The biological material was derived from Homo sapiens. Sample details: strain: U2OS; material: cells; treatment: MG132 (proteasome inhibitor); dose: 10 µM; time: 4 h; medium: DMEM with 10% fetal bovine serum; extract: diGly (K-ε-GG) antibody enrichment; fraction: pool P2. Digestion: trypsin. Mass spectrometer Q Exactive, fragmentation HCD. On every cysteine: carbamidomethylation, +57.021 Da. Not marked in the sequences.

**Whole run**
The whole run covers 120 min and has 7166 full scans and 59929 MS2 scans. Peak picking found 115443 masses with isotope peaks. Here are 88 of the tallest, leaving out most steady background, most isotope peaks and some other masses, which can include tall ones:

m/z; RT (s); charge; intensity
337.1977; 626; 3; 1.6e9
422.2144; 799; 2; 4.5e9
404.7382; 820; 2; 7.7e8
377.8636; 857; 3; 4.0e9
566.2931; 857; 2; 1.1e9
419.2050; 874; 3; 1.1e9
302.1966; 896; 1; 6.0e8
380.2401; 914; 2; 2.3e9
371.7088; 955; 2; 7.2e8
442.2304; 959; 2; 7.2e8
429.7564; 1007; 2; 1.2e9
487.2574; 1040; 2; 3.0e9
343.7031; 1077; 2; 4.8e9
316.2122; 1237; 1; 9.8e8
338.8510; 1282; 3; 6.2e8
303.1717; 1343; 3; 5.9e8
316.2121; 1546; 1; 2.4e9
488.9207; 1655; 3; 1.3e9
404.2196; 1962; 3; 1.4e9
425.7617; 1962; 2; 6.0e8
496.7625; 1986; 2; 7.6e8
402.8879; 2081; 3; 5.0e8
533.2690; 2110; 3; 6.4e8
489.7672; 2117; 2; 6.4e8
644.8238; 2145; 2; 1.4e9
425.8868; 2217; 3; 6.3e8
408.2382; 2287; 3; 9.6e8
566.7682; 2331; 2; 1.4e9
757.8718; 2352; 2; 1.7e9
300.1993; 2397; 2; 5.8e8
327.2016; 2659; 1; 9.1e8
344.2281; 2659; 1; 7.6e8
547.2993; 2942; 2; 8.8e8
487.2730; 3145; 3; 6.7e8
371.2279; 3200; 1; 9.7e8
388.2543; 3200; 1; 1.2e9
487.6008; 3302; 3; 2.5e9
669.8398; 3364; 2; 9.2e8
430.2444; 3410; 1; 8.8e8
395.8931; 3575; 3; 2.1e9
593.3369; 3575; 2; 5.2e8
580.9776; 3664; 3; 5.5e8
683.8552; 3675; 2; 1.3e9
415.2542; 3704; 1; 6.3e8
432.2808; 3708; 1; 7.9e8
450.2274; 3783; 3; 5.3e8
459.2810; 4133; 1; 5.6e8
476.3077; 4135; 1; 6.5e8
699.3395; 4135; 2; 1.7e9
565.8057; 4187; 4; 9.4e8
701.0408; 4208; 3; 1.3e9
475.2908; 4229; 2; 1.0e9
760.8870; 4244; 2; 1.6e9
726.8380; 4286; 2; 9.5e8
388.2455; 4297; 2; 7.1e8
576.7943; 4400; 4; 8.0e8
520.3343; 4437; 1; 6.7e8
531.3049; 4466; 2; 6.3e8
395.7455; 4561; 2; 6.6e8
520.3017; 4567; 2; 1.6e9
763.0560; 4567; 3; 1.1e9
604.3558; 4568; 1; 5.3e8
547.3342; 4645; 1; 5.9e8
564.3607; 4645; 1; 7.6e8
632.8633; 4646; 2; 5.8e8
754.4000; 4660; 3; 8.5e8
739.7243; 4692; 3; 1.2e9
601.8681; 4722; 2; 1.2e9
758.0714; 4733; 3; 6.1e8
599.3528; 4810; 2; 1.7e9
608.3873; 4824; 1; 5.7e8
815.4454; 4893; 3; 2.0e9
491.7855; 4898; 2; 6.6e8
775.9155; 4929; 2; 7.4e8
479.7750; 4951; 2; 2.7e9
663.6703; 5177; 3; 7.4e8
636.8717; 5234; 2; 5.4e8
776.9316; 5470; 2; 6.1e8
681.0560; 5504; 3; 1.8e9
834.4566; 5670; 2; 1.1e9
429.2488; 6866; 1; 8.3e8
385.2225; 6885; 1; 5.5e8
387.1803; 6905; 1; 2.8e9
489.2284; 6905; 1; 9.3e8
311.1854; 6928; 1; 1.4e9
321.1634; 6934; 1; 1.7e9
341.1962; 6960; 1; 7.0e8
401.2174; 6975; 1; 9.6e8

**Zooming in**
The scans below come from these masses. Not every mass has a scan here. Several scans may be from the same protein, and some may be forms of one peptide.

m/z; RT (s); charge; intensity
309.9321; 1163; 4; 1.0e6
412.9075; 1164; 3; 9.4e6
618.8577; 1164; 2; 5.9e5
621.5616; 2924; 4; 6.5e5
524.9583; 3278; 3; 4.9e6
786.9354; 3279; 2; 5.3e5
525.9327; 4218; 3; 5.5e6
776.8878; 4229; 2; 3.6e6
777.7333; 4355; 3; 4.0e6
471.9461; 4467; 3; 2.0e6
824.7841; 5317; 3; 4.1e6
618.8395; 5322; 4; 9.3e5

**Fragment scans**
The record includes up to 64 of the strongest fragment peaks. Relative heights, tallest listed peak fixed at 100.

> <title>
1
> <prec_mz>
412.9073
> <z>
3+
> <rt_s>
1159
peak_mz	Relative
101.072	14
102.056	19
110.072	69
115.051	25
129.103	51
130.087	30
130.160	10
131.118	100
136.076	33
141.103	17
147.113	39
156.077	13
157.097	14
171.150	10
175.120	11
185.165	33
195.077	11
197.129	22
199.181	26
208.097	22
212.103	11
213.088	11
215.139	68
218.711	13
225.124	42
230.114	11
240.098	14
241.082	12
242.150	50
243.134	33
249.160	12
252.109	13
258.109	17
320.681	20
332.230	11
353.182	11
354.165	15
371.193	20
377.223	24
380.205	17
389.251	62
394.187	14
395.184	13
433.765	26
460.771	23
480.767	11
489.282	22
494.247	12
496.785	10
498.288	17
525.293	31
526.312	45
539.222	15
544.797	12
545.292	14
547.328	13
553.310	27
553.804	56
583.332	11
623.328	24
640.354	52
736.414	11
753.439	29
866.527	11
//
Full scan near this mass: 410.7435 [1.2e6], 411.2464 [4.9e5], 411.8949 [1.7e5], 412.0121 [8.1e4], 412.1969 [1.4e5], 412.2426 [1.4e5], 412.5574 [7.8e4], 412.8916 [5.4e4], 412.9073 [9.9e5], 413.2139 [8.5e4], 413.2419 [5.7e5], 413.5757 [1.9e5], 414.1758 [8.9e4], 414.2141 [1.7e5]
Peak annotations: 147.11: y1; 389.25: y2; 526.31: y3; 640.35: y4; 320.68: y4++; 753.44: y5; 377.22: y5++; 866.53: y6; 433.77: y6++; 498.29: y7++; 242.15: b2; 371.19: b3; 129.10: y1-H2O; 130.09: y1-NH3; 623.33: y4-NH3; 736.41: y5-NH3; 489.28: y7-H2O++; 553.31: y8-H2O++; 553.80: y8-NH3++; 225.12: b2-NH3; 353.18: b3-H2O; 354.17: b3-NH3; 215.14: EL-CO internal; 230.11: QE-CO internal; 240.10: QE-H2O internal; 243.13: EL internal; 252.11: NH internal; 258.11: QE internal; 380.21: HK[+114.0429] internal; 494.25: NHK[+114.0429] internal; 101.07: imm(Q); 102.06: imm(E); 110.07: imm(H)
Candidates, best first: {"LQELINHK[+114.0429]K": "99%"}
From: Centrosomal protein of 70 kDa (CEP70, Q8NHQ1)

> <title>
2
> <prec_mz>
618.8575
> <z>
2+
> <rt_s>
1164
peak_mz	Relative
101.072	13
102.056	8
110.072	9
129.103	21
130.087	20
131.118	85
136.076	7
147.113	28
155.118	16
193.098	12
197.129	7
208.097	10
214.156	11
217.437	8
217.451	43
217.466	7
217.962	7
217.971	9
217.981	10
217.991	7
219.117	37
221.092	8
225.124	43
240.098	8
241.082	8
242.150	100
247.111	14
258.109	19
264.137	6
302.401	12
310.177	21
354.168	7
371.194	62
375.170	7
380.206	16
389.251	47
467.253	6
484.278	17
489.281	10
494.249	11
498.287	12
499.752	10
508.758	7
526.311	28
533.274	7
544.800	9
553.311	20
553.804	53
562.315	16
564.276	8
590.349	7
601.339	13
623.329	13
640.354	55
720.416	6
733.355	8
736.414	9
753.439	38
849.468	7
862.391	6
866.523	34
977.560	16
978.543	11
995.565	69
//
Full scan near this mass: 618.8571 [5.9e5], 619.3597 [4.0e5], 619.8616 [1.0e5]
Same neutral mass as scan 1, in a different charge state and at about the same time. Recurring here: that scan's b3, y1, y2, y3, y4, y5, y6 and y7++.
Peak annotations: 147.11: y1; 389.25: y2; 526.31: y3; 640.35: y4; 753.44: y5; 866.52: y6; 995.57: y7; 498.29: y7++; 562.32: y8++; 242.15: b2; 371.19: b3; 484.28: b4; 129.10: y1-H2O; 130.09: y1-NH3; 623.33: y4-NH3; 736.41: y5-NH3; 977.56: y7-H2O; 978.54: y7-NH3; 489.28: y7-H2O++; 553.31: y8-H2O++; 553.80: y8-NH3++; 225.12: b2-NH3; 354.17: b3-NH3; 467.25: b4-NH3; 214.16: a2; 240.10: QE-H2O internal; 258.11: QE internal; 380.21: HK[+114.0429] internal; 494.25: NHK[+114.0429] internal; 101.07: imm(Q); 102.06: imm(E); 110.07: imm(H)
Candidates, best first: {"LQELINHK[+114.0429]K": "99%"}
From: Centrosomal protein of 70 kDa (CEP70, Q8NHQ1)

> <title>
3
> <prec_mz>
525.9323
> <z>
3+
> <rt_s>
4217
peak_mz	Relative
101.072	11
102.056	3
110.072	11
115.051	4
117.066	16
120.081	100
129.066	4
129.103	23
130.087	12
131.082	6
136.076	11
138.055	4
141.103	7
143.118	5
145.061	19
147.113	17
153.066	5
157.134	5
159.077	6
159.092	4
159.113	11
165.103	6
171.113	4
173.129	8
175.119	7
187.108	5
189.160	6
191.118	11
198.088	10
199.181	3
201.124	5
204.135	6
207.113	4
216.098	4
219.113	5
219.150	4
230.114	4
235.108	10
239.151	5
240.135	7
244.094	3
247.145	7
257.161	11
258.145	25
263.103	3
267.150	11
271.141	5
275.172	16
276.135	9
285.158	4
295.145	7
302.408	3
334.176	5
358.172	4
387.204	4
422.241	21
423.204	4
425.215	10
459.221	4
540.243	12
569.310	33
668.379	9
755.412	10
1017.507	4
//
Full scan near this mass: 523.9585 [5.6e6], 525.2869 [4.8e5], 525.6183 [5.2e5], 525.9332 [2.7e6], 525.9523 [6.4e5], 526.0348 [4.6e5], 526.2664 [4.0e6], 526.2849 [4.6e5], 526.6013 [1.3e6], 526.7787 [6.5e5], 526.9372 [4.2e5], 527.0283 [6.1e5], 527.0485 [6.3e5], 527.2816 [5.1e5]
Peak annotations: 147.11: y1; 275.17: y2; 422.24: y3; 569.31: y4; 285.16: y4++; 668.38: y5; 755.41: y6; 1017.51: y8; 145.06: b2; 216.10: b3; 129.10: y1-H2O; 130.09: y1-NH3; 257.16: y2-H2O; 258.15: y2-NH3; 198.09: b3-H2O; 271.14: b5-H2O++; 117.07: a2; 131.08: SA-CO internal; 159.08: SA internal; 159.11: SV-CO internal; 187.11: SV internal; 207.11: FS-CO internal; 219.15: VF-CO internal; 235.11: FS internal; 247.15: VF internal; 263.10: DF internal; 267.15: FF-CO internal; 276.14: FQ internal; 295.15: FF internal; 334.18: FSV internal; 358.17: K[+114.0429]D internal; 423.20: FFQ internal; 459.22: TK[+114.0429]D internal; 101.07: imm(Q); 120.08: imm(F)
Candidates, best first: {"GSATK[+114.0429]DFSVFFQK": "99%"}
From: Mitochondrial proton/calcium exchanger protein (LETM1, O95202)

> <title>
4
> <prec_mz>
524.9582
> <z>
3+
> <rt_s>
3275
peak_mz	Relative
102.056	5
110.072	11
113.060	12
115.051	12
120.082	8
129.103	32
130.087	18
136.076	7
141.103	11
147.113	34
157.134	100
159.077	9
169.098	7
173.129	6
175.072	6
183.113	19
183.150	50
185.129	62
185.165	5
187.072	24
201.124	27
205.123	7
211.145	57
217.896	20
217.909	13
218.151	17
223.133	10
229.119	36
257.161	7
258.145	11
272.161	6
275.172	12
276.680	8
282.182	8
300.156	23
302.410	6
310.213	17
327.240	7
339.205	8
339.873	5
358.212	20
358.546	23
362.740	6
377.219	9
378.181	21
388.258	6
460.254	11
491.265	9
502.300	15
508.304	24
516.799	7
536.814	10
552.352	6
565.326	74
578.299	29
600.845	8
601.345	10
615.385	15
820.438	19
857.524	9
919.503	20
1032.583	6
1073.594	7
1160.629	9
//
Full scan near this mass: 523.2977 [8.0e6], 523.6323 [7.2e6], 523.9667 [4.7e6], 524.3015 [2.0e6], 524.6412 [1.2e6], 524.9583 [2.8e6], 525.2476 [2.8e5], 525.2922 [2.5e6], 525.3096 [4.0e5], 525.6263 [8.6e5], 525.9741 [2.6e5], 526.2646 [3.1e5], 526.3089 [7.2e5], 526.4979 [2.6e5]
Peak annotations: 147.11: y1; 275.17: y2; 388.26: y3; 502.30: y4; 615.39: y5; 857.52: y6; 1073.59: y8; 1160.63: y9; 229.12: b2; 300.16: b3; 129.10: y1-H2O; 130.09: y1-NH3; 257.16: y2-H2O; 258.15: y2-NH3; 201.12: a2; 272.16: a3; 102.06: imm(E)
Candidates, best first: {"IDALSSEK[+114.0429]LNLQK": "99%"}
From: Centrosomal protein of 70 kDa (CEP70, Q8NHQ1)

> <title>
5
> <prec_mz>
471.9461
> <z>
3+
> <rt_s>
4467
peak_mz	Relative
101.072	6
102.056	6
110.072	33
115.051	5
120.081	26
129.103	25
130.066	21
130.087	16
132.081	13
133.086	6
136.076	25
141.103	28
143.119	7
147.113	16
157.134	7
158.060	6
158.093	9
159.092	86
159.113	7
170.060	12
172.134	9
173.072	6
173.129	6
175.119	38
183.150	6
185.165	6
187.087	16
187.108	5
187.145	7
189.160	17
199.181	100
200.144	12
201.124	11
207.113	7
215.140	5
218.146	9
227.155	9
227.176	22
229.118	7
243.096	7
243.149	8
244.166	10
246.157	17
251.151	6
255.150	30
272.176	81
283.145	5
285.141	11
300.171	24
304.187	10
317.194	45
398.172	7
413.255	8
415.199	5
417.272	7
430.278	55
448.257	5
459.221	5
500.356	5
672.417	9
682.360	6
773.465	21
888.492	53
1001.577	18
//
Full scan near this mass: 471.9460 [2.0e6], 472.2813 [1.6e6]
Peak annotations: 175.12: y1; 246.16: y2; 317.19: y3; 430.28: y4; 672.42: y5; 773.47: y6; 888.49: y7; 1001.58: y8; 227.18: b2; 413.26: b3; 158.09: y1-NH3; 300.17: y3-NH3; 199.18: a2; 201.12: ID-CO internal; 229.12: ID internal; 415.20: WID internal; 459.22: DTK[+114.0429] internal; 159.09: imm(W)
Candidates, best first: {"LLWIDTK[+114.0429]IAAR": "99%"}
From: Mitochondrial proton/calcium exchanger protein (LETM1, O95202)

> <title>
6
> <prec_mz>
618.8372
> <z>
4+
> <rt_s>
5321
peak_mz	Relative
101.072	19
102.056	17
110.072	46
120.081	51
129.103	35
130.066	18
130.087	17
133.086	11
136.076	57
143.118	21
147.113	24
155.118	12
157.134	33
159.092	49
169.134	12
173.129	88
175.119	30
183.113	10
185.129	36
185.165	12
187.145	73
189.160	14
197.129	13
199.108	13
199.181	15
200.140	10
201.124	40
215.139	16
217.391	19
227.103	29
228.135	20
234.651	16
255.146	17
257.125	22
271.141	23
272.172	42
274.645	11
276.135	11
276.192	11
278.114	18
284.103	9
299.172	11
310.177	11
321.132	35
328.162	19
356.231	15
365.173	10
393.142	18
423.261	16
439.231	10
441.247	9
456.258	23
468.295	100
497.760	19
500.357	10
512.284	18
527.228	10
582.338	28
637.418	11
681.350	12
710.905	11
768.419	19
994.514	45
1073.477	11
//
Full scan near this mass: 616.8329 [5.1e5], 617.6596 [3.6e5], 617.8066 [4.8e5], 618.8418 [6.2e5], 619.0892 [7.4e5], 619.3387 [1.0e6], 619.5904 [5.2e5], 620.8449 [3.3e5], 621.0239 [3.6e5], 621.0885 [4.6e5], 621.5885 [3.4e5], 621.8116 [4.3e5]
Peak annotations: 175.12: y1; 272.17: y2; 468.30: y4; 234.65: y4++; 582.34: y5; 768.42: y6; 994.51: y8; 497.76: y8++; 185.13: b2; 441.25: b5; 512.28: b6; 255.15: y2-NH3; 157.13: a2; 257.13: AGQ internal; 299.17: QAV internal; 328.16: AAGQ internal; 456.26: VK[+114.0429]N internal; 527.23: PEWN internal; 101.07: imm(Q); 102.06: imm(E); 159.09: imm(W)
Candidates, best first: {"IAAGQAVEAIVK[+114.0429]NVPEWNPVPR": "90%"}
From: TATA-binding protein-associated factor 172 (BTAF1, O14981)

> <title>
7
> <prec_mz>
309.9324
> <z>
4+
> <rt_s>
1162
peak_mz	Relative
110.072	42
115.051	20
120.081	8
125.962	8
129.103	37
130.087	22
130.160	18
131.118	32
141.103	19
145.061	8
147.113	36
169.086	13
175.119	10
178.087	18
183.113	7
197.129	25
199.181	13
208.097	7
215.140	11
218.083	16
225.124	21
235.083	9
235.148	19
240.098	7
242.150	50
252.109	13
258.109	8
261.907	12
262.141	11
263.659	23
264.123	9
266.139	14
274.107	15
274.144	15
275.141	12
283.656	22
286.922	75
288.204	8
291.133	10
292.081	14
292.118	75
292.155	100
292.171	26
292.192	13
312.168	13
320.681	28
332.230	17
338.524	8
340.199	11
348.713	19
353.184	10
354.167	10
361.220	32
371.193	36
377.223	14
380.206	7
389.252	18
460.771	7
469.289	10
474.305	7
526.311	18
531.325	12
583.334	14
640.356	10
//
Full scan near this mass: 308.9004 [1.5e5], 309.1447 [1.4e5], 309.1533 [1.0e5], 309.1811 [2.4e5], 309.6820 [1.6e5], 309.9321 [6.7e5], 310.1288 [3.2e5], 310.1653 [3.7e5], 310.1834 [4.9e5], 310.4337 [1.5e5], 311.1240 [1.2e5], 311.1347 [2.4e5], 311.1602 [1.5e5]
Same neutral mass as scan 2, at another charge and at about the same time. Shared peaks include that scan's b2, b3, y1, y2, y3 and y4.
Peak annotations: 147.11: y1; 389.25: y2; 526.31: y3; 263.66: y3++; 640.36: y4; 320.68: y4++; 377.22: y5++; 242.15: b2; 371.19: b3; 129.10: y1-H2O; 130.09: y1-NH3; 312.17: y4-NH3++; 225.12: b2-NH3; 353.18: b3-H2O; 354.17: b3-NH3; 110.07: imm(H)
Candidates, best first: {"LQELINHK[+114.0429]K": "99%"}
From: Centrosomal protein of 70 kDa (CEP70, Q8NHQ1)

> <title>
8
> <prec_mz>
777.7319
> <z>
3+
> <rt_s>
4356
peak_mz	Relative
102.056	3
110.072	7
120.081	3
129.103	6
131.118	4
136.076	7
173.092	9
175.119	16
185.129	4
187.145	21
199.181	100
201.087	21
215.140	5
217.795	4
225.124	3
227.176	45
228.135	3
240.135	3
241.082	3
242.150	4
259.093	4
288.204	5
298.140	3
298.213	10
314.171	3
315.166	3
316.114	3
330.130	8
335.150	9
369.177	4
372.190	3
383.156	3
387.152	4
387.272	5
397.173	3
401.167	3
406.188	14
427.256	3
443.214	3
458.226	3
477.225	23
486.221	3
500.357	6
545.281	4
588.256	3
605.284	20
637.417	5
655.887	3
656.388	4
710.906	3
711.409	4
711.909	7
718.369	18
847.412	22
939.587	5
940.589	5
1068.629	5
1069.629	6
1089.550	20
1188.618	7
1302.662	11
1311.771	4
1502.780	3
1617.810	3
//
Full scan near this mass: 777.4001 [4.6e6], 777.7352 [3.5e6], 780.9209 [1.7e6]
Peak annotations: 175.12: y1; 335.15: y2; 406.19: y3; 477.23: y4; 605.28: y5; 718.37: y6; 847.41: y7; 1089.55: y8; 545.28: y8++; 1188.62: y9; 1302.66: y10; 1502.78: y12; 1617.81: y13; 227.18: b2; 298.21: b3; 427.26: b4; 588.26: y5-NH3; 199.18: a2; 173.09: AE-CO internal; 185.13: IA internal; 201.09: AE internal; 228.14: LN internal; 241.08: EE-H2O internal; 242.15: LQ internal; 259.09: EE internal; 314.17: IAE internal; 315.17: SLN internal; 316.11: EEG internal; 330.13: AEE internal; 372.19: K[+114.0429]E internal; 387.15: AEEG internal; 401.17: EGVD internal; 443.21: IAEE internal; 102.06: imm(E)
Candidates, best first: {"LIAEEGVDSLNVK[+114.0429]ELQAACR via the M+2 peak": "99%"}
From: Mitochondrial proton/calcium exchanger protein (LETM1, O95202)

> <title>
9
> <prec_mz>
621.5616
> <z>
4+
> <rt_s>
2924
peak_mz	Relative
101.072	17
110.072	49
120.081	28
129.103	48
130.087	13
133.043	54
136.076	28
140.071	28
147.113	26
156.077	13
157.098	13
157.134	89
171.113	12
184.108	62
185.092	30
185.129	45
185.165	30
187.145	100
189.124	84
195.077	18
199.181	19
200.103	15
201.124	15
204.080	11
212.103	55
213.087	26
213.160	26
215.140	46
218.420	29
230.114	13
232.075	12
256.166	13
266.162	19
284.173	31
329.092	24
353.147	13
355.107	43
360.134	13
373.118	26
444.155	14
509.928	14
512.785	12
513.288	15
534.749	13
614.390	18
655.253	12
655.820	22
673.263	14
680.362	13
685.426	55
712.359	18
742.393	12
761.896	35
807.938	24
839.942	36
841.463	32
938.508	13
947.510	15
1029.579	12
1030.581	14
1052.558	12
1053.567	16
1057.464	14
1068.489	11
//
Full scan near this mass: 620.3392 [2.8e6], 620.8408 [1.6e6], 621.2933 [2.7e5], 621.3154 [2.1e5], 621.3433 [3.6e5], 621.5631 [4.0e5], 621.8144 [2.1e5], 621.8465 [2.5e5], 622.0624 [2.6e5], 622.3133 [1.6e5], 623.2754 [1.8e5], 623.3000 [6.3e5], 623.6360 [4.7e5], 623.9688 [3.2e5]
Peak annotations: 147.11: y1; 284.17: y2; 1068.49: y9; 534.75: y9++; 655.82: y10++; 712.36: y11++; 761.90: y12++; 839.94: y14++; 129.10: y1-H2O; 130.09: y1-NH3; 266.16: y2-H2O; 680.36: y11-CH4SO++; 807.94: y14-CH4SO++; 213.09: b2-H2O; 373.12: b3-H2O; 444.16: b4-H2O; 673.26: b6-H2O; 256.17: GVV internal; 360.13: CAQ internal; 101.07: imm(Q); 110.07: imm(H); 133.04: imm(C(cam))
Candidates, best first: {"ETCAQTLGVVLK[+114.0429]HM[+15.9949]NETGVHK via the M+1 peak": "90%"}
From: TATA-binding protein-associated factor 172 (BTAF1, O14981)

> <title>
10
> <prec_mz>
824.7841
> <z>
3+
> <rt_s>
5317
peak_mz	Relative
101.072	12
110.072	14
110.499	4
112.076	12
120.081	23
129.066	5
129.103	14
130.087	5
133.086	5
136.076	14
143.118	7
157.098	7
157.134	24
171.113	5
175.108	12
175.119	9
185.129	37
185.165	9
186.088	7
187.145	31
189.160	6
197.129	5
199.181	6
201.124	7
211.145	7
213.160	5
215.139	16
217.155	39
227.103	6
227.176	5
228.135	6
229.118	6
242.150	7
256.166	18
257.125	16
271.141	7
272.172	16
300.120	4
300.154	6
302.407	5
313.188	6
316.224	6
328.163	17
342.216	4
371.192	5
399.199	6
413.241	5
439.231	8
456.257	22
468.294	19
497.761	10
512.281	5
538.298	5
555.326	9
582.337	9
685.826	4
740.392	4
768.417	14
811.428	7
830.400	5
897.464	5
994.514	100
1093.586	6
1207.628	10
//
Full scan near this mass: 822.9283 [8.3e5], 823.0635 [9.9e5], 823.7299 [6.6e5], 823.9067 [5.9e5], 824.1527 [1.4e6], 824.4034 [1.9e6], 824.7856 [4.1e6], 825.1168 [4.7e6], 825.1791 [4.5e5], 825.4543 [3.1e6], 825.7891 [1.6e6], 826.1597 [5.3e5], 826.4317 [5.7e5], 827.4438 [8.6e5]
The same neutral mass as scan 6, in a different charge state and at about the same time. The peaks in common include that scan's b6, y1, y2, y4, y5, y6, y8 and y8++.
Peak annotations: 175.12: y1; 272.17: y2; 468.29: y4; 582.34: y5; 768.42: y6; 897.46: y7; 994.51: y8; 497.76: y8++; 1093.59: y9; 1207.63: y10; 185.13: b2; 256.17: b3; 313.19: b4; 512.28: b6; 740.39: b8; 811.43: b9; 157.13: a2; 129.07: AG internal; 143.12: AV-CO internal; 171.11: AV internal; 185.17: IV-CO internal; 186.09: GQ internal; 197.13: VP internal; 201.12: VE-CO internal; 213.16: IV internal; 227.10: PE internal; 229.12: VE internal; 257.13: AGQ internal; 300.15: AVE internal; 328.16: AAGQ internal; 342.22: VK[+114.0429] internal; 371.19: AVEA internal; 413.24: VEAI internal; 456.26: VK[+114.0429]N internal; 555.33: VK[+114.0429]NV internal; 101.07: imm(Q)
Candidates, best first: {"IAAGQAVEAIVK[+114.0429]NVPEWNPVPR": "99%"}
From: TATA-binding protein-associated factor 172 (BTAF1, O14981)

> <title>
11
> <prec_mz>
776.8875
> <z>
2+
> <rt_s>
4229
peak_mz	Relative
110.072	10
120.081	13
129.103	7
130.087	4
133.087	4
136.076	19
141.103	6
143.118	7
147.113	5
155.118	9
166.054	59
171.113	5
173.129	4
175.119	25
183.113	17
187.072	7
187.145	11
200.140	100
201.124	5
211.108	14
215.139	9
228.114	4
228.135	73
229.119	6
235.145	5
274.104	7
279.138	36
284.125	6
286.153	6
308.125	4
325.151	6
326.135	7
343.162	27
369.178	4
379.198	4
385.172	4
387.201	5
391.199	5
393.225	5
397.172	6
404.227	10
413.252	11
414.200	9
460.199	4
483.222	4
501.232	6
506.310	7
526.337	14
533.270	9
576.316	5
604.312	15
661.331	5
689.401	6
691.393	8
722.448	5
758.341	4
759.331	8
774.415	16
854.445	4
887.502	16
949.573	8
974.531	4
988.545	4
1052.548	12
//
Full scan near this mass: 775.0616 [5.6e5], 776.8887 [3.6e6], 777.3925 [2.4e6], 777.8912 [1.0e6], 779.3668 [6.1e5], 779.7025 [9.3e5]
Peak annotations: 166.05: y1; 279.14: y2; 854.45: y6; 1052.55: y8; 228.14: b2; 343.16: b3; 414.20: b4; 501.23: b5; 215.14: y2-CH4SO; 988.55: y8-CH4SO; 211.11: b2-NH3; 325.15: b3-H2O; 326.14: b3-NH3; 397.17: b4-NH3; 483.22: b5-H2O; 200.14: a2; 143.12: GL-CO internal; 171.11: GL internal; 187.07: DA internal; 201.12: LD-CO internal; 229.12: LD internal; 274.10: DAS internal; 413.25: K[+114.0429]GL internal; 526.34: K[+114.0429]GLL internal; 576.32: YK[+114.0429]GL internal; 604.31: PTYK[+114.0429] internal; 661.33: PTYK[+114.0429]G internal; 774.42: PTYK[+114.0429]GL internal; 136.08: imm(Y)
Candidates, best first: {"NLDASPTYK[+114.0429]GLLM[+15.9949]": "99%"}
From: Centrosomal protein of 70 kDa (CEP70, Q8NHQ1)

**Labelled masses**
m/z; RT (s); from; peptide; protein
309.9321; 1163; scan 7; LQELINHK[+114.0429]K; CEP70
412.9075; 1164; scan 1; LQELINHK[+114.0429]K; CEP70
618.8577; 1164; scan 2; LQELINHK[+114.0429]K; CEP70
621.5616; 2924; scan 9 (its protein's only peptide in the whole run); ETCAQTLGVVLK[+114.0429]HM[+15.9949]NETGVHK via the M+1 peak; BTAF1 (rests on one peptide)
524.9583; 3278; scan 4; IDALSSEK[+114.0429]LNLQK; CEP70
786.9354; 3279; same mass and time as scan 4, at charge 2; IDALSSEK[+114.0429]LNLQK; CEP70
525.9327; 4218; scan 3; GSATK[+114.0429]DFSVFFQK; LETM1
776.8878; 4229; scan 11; NLDASPTYK[+114.0429]GLLM[+15.9949]; CEP70
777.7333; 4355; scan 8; LIAEEGVDSLNVK[+114.0429]ELQAACR via the M+2 peak; LETM1
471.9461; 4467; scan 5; LLWIDTK[+114.0429]IAAR; LETM1
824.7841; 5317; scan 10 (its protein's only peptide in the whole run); IAAGQAVEAIVK[+114.0429]NVPEWNPVPR; BTAF1 (rests on one peptide)
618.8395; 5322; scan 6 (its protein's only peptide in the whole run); IAAGQAVEAIVK[+114.0429]NVPEWNPVPR; BTAF1 (rests on one peptide)

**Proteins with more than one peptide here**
- Scans 1, 2, 4, 7 and 11: 3 peptides of Centrosomal protein of 70 kDa (CEP70, Q8NHQ1). These scans cover residues 248-260, 273-285 and 316-324 of its 597 residues.
- Scans 3, 5 and 8: 3 peptides of Mitochondrial proton/calcium exchanger protein (LETM1, O95202). These scans cover residues 170-180, 280-292 and 361-380 of its 739 residues.
- Scans 6, 9 and 10: 2 peptides of TATA-binding protein-associated factor 172 (BTAF1, O14981). These scans cover residues 60-81 and 369-389 of its 1849 residues.